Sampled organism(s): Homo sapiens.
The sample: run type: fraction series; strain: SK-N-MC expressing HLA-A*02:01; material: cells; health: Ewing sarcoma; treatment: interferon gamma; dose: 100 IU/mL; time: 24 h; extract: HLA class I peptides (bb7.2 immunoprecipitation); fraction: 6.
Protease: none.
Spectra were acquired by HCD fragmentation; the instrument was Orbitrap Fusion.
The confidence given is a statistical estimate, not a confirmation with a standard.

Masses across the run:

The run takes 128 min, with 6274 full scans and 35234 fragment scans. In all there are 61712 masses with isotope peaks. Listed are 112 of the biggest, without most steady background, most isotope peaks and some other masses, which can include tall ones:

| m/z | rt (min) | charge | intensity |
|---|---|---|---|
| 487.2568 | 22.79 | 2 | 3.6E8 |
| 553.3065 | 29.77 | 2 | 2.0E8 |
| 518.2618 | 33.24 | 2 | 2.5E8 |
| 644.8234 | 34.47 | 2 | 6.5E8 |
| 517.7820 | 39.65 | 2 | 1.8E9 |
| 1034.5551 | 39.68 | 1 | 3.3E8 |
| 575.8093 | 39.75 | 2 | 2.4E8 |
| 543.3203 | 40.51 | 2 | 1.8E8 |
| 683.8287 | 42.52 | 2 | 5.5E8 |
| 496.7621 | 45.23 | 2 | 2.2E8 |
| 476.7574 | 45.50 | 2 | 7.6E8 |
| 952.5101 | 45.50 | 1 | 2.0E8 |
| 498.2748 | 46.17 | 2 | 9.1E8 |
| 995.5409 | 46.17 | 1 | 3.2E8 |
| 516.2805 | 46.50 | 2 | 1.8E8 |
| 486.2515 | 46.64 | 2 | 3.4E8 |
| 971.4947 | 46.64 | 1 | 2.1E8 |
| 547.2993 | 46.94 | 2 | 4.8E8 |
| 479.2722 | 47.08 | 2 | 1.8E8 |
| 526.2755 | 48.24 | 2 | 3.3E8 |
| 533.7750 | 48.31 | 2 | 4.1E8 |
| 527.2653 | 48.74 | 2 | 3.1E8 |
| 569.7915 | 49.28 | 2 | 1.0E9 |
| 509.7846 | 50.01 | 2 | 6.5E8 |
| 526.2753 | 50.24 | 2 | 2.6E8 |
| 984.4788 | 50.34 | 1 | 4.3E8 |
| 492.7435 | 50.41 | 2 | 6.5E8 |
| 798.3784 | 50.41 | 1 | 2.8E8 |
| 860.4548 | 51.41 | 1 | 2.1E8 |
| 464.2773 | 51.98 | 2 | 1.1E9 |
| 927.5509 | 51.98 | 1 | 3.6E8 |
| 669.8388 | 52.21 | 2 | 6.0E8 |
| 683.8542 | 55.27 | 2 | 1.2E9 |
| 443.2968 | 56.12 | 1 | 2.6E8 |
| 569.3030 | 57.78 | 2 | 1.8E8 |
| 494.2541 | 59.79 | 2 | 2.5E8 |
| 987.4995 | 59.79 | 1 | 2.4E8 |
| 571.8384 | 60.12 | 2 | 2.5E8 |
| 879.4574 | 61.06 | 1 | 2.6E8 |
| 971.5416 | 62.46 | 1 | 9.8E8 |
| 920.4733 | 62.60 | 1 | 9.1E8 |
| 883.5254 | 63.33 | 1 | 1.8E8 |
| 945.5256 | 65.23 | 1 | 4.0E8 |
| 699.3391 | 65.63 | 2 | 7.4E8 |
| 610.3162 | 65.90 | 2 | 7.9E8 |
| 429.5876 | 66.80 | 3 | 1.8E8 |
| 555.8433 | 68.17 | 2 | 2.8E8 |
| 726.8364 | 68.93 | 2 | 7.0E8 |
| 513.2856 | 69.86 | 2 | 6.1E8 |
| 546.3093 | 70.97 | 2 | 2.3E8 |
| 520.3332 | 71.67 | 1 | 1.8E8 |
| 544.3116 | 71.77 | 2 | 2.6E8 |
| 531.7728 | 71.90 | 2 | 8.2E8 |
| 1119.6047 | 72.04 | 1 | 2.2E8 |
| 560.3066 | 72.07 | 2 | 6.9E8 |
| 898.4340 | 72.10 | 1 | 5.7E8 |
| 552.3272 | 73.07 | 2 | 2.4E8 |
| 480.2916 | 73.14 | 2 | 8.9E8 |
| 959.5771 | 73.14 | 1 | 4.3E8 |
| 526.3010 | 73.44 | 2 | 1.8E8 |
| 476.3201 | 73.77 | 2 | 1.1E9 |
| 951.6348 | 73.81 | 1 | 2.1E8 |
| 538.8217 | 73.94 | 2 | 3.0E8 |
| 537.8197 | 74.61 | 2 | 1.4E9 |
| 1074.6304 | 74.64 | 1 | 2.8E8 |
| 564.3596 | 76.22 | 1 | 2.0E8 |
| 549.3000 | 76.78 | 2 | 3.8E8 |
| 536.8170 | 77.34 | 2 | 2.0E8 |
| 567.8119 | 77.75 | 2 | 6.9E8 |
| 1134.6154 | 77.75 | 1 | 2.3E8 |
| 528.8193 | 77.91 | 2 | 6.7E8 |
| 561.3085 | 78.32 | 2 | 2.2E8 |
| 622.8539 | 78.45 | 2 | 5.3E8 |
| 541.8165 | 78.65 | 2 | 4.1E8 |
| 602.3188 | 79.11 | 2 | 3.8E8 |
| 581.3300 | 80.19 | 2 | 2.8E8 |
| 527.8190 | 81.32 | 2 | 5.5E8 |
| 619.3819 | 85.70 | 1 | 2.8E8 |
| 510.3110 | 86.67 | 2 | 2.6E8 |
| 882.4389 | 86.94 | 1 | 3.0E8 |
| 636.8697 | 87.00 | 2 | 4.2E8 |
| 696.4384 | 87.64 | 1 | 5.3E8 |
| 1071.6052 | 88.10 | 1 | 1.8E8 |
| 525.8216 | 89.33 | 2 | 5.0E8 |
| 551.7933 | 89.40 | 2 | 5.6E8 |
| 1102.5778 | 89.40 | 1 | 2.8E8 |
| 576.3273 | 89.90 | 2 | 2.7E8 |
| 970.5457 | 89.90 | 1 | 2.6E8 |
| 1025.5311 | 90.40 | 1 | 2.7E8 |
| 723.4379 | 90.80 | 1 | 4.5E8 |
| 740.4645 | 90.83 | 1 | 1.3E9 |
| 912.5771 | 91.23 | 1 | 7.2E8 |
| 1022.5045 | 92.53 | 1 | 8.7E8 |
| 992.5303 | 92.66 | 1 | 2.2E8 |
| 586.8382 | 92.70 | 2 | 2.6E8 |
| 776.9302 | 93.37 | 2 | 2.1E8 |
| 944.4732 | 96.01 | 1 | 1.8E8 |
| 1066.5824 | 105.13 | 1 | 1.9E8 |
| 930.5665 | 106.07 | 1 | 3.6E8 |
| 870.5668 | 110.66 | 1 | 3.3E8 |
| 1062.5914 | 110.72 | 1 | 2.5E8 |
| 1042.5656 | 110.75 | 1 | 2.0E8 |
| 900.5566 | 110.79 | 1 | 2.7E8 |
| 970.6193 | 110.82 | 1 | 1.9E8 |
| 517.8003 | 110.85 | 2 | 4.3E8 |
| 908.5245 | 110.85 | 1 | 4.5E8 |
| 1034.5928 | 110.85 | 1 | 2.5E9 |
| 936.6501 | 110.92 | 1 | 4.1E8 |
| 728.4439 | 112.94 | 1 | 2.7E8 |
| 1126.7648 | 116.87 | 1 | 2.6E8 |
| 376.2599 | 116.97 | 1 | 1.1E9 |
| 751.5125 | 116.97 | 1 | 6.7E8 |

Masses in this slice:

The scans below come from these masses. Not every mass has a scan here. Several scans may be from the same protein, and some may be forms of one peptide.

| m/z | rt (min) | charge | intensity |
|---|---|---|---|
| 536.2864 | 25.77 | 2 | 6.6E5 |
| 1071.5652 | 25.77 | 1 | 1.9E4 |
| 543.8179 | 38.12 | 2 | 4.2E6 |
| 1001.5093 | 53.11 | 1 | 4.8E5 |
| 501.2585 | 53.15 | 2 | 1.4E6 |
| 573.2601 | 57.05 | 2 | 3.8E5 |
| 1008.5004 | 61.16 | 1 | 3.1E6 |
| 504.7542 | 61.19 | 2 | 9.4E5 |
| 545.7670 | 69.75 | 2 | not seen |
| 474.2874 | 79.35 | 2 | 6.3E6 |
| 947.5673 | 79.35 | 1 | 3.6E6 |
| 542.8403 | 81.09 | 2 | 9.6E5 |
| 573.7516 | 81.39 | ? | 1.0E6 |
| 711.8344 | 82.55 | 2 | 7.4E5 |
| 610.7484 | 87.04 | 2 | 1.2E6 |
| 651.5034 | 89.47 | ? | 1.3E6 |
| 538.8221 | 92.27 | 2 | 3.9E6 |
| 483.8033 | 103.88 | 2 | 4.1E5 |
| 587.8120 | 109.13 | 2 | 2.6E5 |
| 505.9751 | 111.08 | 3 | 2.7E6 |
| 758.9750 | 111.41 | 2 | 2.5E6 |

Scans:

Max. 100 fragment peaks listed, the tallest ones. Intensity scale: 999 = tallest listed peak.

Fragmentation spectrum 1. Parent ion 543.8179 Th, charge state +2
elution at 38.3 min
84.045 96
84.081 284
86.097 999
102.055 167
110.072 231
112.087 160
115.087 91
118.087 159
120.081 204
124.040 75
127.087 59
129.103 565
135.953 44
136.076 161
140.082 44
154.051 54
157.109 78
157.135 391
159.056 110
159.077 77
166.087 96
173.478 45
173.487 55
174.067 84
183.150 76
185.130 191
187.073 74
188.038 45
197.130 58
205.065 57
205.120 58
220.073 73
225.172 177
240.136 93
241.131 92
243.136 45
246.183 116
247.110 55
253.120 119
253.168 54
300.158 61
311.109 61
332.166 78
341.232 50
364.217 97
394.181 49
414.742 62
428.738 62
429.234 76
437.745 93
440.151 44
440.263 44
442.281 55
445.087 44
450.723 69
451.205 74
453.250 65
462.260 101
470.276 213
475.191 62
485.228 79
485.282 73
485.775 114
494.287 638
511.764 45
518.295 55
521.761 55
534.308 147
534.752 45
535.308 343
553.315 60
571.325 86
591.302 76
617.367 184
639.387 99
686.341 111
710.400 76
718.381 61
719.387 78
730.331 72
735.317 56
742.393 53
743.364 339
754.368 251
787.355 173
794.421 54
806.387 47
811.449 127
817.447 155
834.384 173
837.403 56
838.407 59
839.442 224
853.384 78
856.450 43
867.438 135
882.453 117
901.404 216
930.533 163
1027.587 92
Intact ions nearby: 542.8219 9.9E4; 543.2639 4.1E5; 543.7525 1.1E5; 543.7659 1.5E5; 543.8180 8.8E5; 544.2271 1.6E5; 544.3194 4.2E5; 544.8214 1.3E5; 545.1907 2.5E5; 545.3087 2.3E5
Best hit: RLAETRELV, 99%
Matched peaks:
86.097: imm(L/I)
535.308: p-NH3++
839.442: b7-NH3+
470.276: b4+
617.367: y5+
102.055: imm(E)
930.533: y8+
112.087: imm(R-NH3)
118.087: y1+
817.447: y7+
364.217: b6++
84.045: imm(E-H2O)
571.325: b5+
710.400: b6-NH3+
485.282: b8++
453.250: b4-NH3+
428.738: b7++
553.315: b5-H2O+
442.281: a4+
253.168: b2-NH3+
341.232: b3+
Likely also present: ALM[+15.9949]YESEKV, 2+, precursor 543.26. Ions: b2+ 185.130, y2+ 246.183, b3+ 332.166, y4+ 462.260, y5+ 591.302, y6+ 754.368, y7+ 901.404

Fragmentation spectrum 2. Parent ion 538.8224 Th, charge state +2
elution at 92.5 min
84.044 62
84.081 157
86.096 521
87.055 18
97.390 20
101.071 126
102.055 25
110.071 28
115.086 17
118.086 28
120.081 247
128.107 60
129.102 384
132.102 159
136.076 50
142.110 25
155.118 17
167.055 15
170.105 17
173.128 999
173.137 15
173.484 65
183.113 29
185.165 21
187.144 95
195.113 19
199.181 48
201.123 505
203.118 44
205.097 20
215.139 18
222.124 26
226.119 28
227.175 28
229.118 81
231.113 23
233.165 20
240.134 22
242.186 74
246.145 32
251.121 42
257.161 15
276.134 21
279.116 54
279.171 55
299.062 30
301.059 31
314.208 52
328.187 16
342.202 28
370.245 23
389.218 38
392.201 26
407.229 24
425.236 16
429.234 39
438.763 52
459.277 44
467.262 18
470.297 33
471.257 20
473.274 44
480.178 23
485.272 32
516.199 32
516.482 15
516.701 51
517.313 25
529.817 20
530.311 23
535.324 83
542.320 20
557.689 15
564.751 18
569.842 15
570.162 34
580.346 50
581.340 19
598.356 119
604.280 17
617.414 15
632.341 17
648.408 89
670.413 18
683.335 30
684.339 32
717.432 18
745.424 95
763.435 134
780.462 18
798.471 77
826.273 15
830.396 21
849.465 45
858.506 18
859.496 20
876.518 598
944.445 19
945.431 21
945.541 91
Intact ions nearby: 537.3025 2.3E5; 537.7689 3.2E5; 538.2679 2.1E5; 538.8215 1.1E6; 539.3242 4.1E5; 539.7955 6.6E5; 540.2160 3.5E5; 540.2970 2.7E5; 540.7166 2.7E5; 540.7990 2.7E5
Best hit: TVLDLKQFL, 99%
Matched peaks:
173.128: a2+
876.518: y7+
86.096: imm(L/I)
201.123: b2+
120.081: imm(F)
132.102: y1+
84.081: imm(K-NH3)
763.435: y6+
101.071: imm(Q)
745.424: y6-H2O+
945.541: b8+
648.408: y5+
535.324: y4+
229.118: int. LD
798.471: b7+
242.186: int. LK
84.044: imm(Q-NH3)
279.171: y2+
314.208: b3+
438.763: y7++
473.274: b8++
429.234: b4+
389.218: y3-H2O+
470.297: int. LDLK
485.272: int. DLKQ
183.113: b2-H2O+
342.202: int. LDL
517.313: y4-H2O+
407.229: y3+
530.311: p-NH3++
370.245: int. LKQ
276.134: int. QF
542.320: b5+
529.817: p-H2O++
859.496: y7-NH3+
780.462: b7-H2O+
670.413: b6+
858.506: y7-H2O+
328.187: int. VLD
257.161: int. KQ

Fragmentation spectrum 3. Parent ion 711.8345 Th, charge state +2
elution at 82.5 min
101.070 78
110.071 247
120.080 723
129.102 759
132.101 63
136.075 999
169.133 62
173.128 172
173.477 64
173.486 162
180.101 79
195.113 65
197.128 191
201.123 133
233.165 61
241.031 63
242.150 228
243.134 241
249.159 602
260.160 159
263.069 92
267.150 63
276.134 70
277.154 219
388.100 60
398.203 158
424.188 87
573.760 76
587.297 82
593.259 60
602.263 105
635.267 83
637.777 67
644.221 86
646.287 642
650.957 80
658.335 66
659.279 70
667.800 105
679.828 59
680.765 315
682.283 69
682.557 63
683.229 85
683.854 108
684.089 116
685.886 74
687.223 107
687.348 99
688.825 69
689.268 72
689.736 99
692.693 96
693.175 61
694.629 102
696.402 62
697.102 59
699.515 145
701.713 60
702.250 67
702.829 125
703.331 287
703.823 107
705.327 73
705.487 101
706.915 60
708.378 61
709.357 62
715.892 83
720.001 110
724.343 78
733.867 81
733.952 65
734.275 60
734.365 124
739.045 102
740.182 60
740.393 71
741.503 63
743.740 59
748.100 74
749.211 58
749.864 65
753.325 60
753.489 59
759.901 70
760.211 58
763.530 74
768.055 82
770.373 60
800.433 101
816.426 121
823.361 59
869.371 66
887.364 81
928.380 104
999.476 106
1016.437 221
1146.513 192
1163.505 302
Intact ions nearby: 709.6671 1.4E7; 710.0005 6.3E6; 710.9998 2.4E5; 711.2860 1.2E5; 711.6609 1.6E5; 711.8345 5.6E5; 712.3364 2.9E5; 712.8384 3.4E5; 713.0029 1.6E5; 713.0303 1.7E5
Best hit: YLM[+15.9949]DSDKFFQI, 99%
Matched peaks:
136.075: imm(Y)
120.080: imm(F)
646.287: b10++
249.159: a2+
1163.505: b9+
243.134: y2-NH3+
242.150: y2-H2O+
1016.437: b8+
277.154: b2+
1146.513: y9+
260.160: y2+
702.829: p-H2O++
999.476: y8+
424.188: b3+
101.070: imm(Q)
573.760: y9++
637.777: b10-NH3++
869.371: b7+
132.101: y1+

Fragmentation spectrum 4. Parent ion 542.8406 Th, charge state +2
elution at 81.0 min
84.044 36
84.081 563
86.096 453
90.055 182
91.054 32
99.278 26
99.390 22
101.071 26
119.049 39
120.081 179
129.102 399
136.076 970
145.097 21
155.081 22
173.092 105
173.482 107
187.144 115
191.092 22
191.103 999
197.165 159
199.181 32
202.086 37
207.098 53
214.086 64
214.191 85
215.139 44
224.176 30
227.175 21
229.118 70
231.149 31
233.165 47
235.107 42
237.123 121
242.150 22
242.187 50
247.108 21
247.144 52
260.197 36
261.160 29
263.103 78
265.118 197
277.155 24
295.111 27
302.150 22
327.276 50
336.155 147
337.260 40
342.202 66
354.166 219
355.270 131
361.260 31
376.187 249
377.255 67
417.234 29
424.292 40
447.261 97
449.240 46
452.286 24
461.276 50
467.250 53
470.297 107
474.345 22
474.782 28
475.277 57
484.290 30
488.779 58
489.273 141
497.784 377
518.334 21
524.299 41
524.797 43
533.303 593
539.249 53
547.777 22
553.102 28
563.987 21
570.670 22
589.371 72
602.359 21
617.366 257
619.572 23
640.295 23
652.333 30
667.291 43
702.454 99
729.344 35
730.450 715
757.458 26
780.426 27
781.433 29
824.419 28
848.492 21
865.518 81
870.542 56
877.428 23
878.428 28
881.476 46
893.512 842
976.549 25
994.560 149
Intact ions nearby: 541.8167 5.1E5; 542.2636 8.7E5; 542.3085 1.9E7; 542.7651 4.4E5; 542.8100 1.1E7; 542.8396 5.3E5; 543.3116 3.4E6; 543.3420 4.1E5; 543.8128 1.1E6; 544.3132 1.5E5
Best hit: no reliable match
Part of the spectrum fits: KIIDFIYTA, 2+, precursor 542.31. Ions: y1+ 90.055, y2+ 191.103, b2+ 242.187, y3+ 354.166, b3+ 355.270, y4+ 467.250, b4+ 470.297, b5+ 617.366, y6+ 729.344, b6+ 730.450, b7+ 893.512, b8+ 994.560

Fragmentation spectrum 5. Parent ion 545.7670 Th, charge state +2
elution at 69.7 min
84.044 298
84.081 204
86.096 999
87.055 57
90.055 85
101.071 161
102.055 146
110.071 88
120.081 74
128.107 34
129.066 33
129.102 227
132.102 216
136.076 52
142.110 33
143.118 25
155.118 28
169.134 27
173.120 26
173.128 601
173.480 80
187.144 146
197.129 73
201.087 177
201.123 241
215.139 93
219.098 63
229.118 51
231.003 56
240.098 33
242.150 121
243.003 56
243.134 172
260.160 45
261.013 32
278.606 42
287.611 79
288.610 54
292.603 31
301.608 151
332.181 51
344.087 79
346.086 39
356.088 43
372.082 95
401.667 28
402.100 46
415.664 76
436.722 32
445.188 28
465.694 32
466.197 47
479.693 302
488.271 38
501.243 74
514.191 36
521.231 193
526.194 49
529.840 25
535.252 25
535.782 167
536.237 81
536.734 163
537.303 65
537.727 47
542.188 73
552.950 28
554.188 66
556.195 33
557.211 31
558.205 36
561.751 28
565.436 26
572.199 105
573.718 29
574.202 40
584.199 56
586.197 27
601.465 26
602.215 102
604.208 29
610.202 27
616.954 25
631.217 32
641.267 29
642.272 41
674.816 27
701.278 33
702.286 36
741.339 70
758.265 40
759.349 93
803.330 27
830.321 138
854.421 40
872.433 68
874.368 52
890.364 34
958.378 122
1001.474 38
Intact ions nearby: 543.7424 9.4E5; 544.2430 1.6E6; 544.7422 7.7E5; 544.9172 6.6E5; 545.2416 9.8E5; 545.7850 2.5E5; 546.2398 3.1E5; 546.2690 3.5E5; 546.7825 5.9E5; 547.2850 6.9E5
Best hit: TLDDGTGVLEA, 99%
Matched peaks:
86.096: imm(L/I)
84.044: imm(E-H2O)
201.087: y2-H2O+
187.144: a2+
102.055: imm(E)
215.139: b2+
759.349: b8+
90.055: y1+
197.129: b2-H2O+
741.339: b8-H2O+
872.433: b9+
219.098: y2+
332.181: y3+
642.272: b7-H2O+
854.421: b9-H2O+
488.271: y5+
1001.474: b10+
445.188: b4+

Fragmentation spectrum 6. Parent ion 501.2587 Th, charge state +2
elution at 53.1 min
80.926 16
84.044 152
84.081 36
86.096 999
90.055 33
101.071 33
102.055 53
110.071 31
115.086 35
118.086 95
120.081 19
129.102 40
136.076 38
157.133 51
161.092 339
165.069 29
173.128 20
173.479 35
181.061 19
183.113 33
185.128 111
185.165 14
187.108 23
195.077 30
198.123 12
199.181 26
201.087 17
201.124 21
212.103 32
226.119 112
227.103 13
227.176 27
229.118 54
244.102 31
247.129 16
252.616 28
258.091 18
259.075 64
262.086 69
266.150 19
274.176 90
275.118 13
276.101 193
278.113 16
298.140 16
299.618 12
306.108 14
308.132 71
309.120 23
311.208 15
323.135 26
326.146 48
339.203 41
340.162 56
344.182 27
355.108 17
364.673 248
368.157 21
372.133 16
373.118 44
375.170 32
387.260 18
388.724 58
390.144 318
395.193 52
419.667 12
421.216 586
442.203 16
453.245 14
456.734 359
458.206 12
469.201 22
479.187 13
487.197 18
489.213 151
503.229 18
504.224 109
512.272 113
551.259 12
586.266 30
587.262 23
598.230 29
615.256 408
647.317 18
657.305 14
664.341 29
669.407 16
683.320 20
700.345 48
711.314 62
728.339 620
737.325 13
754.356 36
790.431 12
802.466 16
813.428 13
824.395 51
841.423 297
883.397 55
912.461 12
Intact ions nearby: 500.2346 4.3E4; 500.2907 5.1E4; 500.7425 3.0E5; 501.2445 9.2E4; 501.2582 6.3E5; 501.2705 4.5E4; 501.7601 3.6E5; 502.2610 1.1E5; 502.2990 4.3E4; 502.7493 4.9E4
Best hit: M[+15.9949]QNPQILAA, 99%
Matched peaks:
86.096: imm(L/I)
728.339: b6+
615.256: b5+
161.092: y2+
390.144: b3+
841.423: b7+
276.101: b2+
84.044: imm(Q-NH3)
226.119: int. PQ
185.128: int. LA
274.176: y3+
259.075: b2-NH3+
711.314: b6-NH3+
340.162: int. QNP
157.133: int. LA-CO
824.395: b7-NH3+
326.146: b3-CH4SO+
700.345: a6+
373.118: b3-NH3+
339.203: int. PQI
90.055: y1+
101.071: imm(Q)
212.103: b2-CH4SO+
598.230: b5-NH3+
664.341: b6-CH4SO+
227.176: int. IL
199.181: int. IL-CO
587.262: a5+
487.197: b4+
387.260: y4+
258.091: b2-H2O+
372.133: b3-H2O+
453.245: int. NPQI
813.428: a7+
198.123: int. PQ-CO
551.259: b5-CH4SO+
912.461: b8+
Likely also present: NM[+15.9949]LNPPAEV, 2+, precursor 500.74. Ions: y1+ 118.086, y2+ 247.129, b2+ 262.086, b3+ 375.170, b4+ 489.213, y5+ 512.272, b5+ 586.266, b6+ 683.320, b7+ 754.356, b8+ 883.397

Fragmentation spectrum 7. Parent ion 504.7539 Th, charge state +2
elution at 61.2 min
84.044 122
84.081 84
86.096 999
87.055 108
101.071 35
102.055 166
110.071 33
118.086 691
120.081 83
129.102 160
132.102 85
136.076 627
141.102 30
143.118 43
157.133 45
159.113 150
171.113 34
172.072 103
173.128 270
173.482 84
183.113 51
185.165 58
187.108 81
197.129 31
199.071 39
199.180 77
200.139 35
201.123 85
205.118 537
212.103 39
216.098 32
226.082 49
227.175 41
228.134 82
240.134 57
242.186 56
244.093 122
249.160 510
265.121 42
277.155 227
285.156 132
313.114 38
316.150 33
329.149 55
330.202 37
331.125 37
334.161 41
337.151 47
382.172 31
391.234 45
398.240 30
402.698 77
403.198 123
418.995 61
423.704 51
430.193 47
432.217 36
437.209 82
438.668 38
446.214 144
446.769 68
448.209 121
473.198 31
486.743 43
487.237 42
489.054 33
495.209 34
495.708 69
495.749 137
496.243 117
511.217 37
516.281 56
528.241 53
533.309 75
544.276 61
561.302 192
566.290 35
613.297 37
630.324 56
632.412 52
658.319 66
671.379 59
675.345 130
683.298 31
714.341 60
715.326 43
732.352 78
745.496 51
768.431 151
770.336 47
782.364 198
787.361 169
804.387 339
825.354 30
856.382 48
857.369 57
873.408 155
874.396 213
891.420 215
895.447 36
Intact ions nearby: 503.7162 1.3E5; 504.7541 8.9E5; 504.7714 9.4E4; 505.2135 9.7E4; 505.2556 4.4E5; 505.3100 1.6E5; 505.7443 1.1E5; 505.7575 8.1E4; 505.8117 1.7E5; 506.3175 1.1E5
Best hit: YIGNLNESV, 99%
Matched peaks:
86.096: imm(L/I)
118.086: y1+
136.076: imm(Y)
205.118: y2+
249.160: a2+
804.387: b7+
277.155: b2+
891.420: b8+
874.396: b8-NH3+
561.302: b5+
787.361: b7-NH3+
102.055: imm(E)
873.408: b8-H2O+
495.749: p-H2O++
285.156: int. IGN
675.345: b6+
244.093: int. NE
84.044: imm(E-H2O)
496.243: p-NH3++
87.055: imm(N)
172.072: int. GN
228.134: int. NL
187.108: y2-H2O+
732.352: y7+
533.309: a5+
658.319: b6-NH3+
544.276: b5-NH3+
714.341: y7-H2O+
226.082: int. NE-H2O
430.193: y4-H2O+
715.326: y7-NH3+
143.118: int. IG-CO
334.161: y3+
313.114: int. NES-H2O
331.125: int. NES
200.139: int. NL-CO
171.113: int. IG
316.150: y3-H2O+
216.098: int. NE-CO
398.240: int. IGNL

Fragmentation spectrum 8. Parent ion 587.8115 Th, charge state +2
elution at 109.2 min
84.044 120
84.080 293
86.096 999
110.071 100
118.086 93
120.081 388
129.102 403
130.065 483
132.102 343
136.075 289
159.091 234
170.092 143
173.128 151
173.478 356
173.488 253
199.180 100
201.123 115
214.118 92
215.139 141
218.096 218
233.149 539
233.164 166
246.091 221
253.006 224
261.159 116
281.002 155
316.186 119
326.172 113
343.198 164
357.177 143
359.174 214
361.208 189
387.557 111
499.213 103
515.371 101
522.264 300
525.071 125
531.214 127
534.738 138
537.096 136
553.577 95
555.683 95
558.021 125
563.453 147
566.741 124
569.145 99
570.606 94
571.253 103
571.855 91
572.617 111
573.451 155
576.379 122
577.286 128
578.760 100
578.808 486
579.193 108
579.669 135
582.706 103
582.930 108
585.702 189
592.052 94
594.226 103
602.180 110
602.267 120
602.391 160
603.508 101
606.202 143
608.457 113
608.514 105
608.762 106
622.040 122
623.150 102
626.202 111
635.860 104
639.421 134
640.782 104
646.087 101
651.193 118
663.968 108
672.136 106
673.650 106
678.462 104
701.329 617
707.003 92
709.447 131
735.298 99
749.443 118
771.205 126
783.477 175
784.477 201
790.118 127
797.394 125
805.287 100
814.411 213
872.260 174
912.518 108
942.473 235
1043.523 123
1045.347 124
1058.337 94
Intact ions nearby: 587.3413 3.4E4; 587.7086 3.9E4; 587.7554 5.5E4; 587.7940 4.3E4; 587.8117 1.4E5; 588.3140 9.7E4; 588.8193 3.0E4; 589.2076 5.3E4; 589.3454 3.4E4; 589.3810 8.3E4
Best hit: NMIENVIQTL, 99%
Matched peaks:
86.096: imm(L/I)
701.329: b6+
233.149: y2+
578.808: p-H2O++
132.102: y1+
942.473: b8+
246.091: b2+
218.096: a2+
359.174: b3+
814.411: b7+
361.208: y3+
343.198: y3-H2O+
357.177: int. IEN
215.139: y2-H2O+
797.394: b7-NH3+
1043.523: b9+
602.267: b5+
84.044: imm(E-H2O)

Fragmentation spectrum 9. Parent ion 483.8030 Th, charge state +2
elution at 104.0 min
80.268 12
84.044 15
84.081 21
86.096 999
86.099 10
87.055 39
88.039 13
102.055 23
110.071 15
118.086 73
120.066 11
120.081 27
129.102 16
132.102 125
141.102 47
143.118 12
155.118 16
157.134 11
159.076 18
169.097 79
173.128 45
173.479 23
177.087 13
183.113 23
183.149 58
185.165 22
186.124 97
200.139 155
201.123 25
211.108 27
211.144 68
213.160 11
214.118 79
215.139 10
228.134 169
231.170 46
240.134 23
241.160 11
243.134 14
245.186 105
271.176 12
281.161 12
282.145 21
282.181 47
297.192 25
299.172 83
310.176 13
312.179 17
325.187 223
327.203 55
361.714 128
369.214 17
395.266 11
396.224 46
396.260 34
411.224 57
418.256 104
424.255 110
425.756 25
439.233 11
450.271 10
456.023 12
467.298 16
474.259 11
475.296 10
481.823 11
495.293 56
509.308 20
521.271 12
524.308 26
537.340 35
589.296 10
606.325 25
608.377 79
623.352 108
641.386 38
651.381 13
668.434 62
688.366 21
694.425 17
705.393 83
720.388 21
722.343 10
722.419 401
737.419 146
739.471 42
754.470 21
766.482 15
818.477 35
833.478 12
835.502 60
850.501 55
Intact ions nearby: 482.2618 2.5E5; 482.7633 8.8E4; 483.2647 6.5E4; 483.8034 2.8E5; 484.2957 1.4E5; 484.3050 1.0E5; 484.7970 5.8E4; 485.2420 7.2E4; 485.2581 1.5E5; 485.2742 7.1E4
Best hit: GIQPLVNLL, 75% or PLVNLANLL, 20%
The evidence is split between these peptides.
Matched peaks for the first candidate:
86.096: imm(L/I)
722.419: b7+
228.134: int. NL
200.139: int. NL-CO
132.102: y1+
424.255: int. PLVN
245.186: y2+
186.124: int. VN-CO
299.172: b3+
705.393: b7-NH3+
608.377: b6+
214.118: int. VN
211.144: int. PL
668.434: y6+
835.502: b8+
183.149: int. PL-CO
327.203: int. LVN
396.224: b4+
87.055: imm(N)
818.477: b8-NH3+
537.340: int. PLVNL
185.165: int. LV-CO
282.145: b3-NH3+
509.308: b5+
694.425: a7+
84.044: imm(Q-NH3)
143.118: a2+
281.161: b3-H2O+
271.176: a3+
213.160: int. LV

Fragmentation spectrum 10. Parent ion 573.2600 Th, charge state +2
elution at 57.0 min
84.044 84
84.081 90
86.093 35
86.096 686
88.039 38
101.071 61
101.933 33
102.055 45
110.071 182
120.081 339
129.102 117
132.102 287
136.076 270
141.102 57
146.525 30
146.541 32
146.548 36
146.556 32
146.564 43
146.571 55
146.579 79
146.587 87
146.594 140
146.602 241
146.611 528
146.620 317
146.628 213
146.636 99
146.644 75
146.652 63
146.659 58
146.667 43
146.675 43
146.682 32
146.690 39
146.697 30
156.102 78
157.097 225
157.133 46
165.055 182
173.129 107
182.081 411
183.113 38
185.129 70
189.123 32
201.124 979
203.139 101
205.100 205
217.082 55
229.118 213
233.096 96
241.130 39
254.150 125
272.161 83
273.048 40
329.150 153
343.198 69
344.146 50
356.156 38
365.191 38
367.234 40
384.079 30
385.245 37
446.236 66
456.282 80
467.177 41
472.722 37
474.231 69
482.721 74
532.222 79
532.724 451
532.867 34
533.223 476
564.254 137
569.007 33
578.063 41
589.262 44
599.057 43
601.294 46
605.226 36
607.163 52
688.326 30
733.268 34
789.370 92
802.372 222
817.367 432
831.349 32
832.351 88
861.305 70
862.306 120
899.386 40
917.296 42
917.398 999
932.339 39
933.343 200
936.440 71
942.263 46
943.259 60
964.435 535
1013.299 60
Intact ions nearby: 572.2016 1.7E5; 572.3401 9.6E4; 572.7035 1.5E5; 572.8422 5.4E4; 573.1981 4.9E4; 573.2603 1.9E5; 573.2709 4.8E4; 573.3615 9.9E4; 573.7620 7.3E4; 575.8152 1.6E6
Best hit: DIDTRSEFY, 99%
Matched peaks:
917.398: y7+
201.124: a2+
86.096: imm(L/I)
964.435: b8+
817.367: b7+
182.081: y1+
120.081: imm(F)
136.076: imm(Y)
802.372: y6+
229.118: b2+
329.150: y2+
564.254: p-H2O++
789.370: a7+
84.044: imm(E-H2O)
482.721: b8++
936.440: a8+
474.231: int. TRSE
217.082: int. DT
344.146: b3+
601.294: b5+
102.055: imm(E)
899.386: y7-H2O+
88.039: a1+
688.326: b6+

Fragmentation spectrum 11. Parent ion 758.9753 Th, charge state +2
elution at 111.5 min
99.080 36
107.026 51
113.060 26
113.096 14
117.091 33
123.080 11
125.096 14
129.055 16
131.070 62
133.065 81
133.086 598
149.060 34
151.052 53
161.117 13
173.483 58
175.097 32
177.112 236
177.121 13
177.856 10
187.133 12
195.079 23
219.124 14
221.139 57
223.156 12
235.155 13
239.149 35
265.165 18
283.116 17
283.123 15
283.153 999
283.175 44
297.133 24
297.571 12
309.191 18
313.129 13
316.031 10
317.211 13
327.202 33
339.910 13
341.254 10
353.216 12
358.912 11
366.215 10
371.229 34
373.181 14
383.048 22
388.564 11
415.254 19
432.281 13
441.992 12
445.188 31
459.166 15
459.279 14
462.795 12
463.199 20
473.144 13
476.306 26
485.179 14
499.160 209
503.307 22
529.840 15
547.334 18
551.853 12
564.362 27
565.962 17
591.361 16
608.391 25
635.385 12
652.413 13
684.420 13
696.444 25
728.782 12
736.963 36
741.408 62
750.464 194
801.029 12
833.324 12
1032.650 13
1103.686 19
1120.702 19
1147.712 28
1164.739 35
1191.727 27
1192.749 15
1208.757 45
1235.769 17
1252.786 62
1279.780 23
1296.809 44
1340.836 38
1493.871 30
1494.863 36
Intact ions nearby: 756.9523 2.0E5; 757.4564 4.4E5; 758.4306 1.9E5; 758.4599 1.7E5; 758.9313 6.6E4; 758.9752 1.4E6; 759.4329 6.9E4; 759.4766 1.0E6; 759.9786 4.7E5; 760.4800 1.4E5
Best hit: unassigned

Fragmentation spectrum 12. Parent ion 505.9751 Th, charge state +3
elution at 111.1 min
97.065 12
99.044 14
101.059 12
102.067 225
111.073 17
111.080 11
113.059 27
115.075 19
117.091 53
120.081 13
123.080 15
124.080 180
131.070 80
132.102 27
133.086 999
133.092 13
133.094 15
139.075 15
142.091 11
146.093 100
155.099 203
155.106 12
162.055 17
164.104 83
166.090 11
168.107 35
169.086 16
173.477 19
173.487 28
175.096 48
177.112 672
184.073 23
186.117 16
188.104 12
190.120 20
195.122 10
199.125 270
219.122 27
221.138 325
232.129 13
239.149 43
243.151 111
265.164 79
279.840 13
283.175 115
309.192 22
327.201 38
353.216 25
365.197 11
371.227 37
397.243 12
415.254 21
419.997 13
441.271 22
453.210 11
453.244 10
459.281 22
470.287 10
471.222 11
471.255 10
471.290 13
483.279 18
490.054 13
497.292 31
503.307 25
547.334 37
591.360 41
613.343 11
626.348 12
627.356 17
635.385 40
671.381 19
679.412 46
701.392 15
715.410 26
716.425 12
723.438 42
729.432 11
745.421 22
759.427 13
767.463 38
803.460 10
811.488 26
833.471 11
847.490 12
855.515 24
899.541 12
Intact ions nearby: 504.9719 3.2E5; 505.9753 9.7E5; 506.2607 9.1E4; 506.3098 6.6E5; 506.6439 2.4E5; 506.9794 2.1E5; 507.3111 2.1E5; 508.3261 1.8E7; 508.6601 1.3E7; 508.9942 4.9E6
Best hit: not identified

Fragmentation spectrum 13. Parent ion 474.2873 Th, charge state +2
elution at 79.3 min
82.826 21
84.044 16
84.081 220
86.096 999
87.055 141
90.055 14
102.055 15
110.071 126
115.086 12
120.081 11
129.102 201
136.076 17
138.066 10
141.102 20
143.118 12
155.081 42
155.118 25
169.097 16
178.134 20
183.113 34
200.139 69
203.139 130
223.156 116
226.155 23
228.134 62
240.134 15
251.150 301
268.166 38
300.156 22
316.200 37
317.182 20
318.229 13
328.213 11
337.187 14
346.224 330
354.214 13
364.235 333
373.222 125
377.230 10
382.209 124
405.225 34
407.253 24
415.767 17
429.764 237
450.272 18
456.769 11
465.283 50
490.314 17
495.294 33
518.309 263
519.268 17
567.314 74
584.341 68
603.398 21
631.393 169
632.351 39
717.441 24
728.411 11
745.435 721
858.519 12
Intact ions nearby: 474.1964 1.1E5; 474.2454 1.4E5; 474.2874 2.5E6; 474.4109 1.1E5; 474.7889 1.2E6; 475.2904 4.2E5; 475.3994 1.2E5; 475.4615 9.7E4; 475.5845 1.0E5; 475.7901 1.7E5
Best hit: HLIPGLNLA, 99%
Matched peaks:
86.096: imm(L/I)
745.435: b7+
364.235: b3+
346.224: b3-H2O+
251.150: b2+
518.309: b5+
429.764: b8++
631.393: b6+
87.055: imm(N)
203.139: y2+
110.071: imm(H)
373.222: b7++
382.209: int. PGLN
223.156: a2+
567.314: y6-NH3+
200.139: int. LN-CO
584.341: y6+
228.134: int. LN
465.283: p-H2O++
155.081: int. PG
268.166: int. IPG
316.200: b6++
495.294: int. PGLNL
717.441: a7+
300.156: y3-NH3+
603.398: a6+
317.182: y3+
490.314: a5+
90.055: y1+
858.519: b8+
728.411: b7-NH3+

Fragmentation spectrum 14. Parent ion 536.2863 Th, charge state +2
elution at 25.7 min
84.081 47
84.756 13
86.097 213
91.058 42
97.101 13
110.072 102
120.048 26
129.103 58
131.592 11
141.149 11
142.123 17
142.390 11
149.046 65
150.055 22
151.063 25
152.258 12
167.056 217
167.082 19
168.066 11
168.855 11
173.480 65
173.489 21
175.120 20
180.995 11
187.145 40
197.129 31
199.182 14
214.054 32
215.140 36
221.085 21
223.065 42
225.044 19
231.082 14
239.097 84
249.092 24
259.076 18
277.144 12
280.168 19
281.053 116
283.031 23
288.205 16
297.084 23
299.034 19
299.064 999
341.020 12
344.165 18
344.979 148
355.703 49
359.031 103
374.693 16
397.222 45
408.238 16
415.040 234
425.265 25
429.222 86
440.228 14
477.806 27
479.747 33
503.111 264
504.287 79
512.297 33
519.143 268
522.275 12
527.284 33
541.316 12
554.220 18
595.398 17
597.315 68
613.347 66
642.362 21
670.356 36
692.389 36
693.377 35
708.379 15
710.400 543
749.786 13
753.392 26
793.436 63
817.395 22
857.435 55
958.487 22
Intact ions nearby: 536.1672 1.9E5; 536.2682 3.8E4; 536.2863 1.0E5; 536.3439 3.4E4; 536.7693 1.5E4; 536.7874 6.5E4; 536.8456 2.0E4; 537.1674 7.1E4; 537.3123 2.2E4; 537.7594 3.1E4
Best hit: ITM[+15.9949]PTSHRL, 99%
Matched peaks:
710.400: y6+
86.097: imm(L/I)
110.072: imm(H)
429.222: y7++
504.287: p-CH4SO++
613.347: y5+
793.436: y7-CH4SO+
857.435: y7+
355.703: y6++
397.222: y7-CH4SO++
187.145: a2+
215.140: b2+
692.389: y6-H2O+
693.377: y6-NH3+
527.284: p-H2O++
512.297: y4+
479.747: y8++
197.129: b2-H2O+
425.265: y3+
958.487: y8+
344.165: b3-H2O+
288.205: y2+
408.238: y3-NH3+

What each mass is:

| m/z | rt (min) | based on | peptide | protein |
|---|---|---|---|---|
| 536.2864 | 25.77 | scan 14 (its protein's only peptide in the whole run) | ITM[+15.9949]PTSHRL | CLPTM1L (rests on one peptide) |
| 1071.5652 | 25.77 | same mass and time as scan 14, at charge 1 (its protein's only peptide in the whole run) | ITM[+15.9949]PTSHRL | CLPTM1L (rests on one peptide) |
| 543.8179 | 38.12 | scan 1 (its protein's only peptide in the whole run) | RLAETRELV | GSK3A (rests on one peptide) |
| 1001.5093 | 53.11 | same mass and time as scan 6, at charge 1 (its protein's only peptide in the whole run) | M[+15.9949]QNPQILAA | NAP1L1 (rests on one peptide) |
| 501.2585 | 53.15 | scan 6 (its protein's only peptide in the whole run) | M[+15.9949]QNPQILAA | NAP1L1 (rests on one peptide) |
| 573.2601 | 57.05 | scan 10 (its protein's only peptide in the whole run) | DIDTRSEFY | ACTR2 (rests on one peptide) |
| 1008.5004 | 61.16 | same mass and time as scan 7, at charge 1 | YIGNLNESV | IGF2BP1 |
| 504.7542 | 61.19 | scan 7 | YIGNLNESV | IGF2BP1 |
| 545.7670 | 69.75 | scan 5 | TLDDGTGVLEA | POT1 |
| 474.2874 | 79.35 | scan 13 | HLIPGLNLA | IGF2BP1 |
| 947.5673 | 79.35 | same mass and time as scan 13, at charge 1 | HLIPGLNLA | IGF2BP1 |
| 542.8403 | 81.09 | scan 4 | unassigned | - |
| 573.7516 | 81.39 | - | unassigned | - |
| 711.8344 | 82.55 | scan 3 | YLM[+15.9949]DSDKFFQI | POT1 |
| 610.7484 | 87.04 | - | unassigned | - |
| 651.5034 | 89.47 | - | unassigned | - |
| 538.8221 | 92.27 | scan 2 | TVLDLKQFL | UBLCP1 |
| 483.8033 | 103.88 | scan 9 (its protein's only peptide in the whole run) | GIQPLVNLL (uncertain) | ODAD2, if the peptide is right (rests on one peptide) |
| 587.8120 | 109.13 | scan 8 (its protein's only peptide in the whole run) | NMIENVIQTL | INTU (rests on one peptide) |
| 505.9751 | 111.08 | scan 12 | unassigned | - |
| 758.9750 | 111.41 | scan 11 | unassigned | - |

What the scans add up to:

- Scans 3 and 5: 2 peptides of Protection of telomeres protein 1 (POT1, Q9NUX5). These scans cover residues 547-568 of its 634 residues.
- Scans 7 and 13: 2 peptides of Insulin-like growth factor 2 mRNA-binding protein 1 (IGF2BP1, Q9NZI8). These scans cover residues 5-13 and 363-371 of its 577 residues.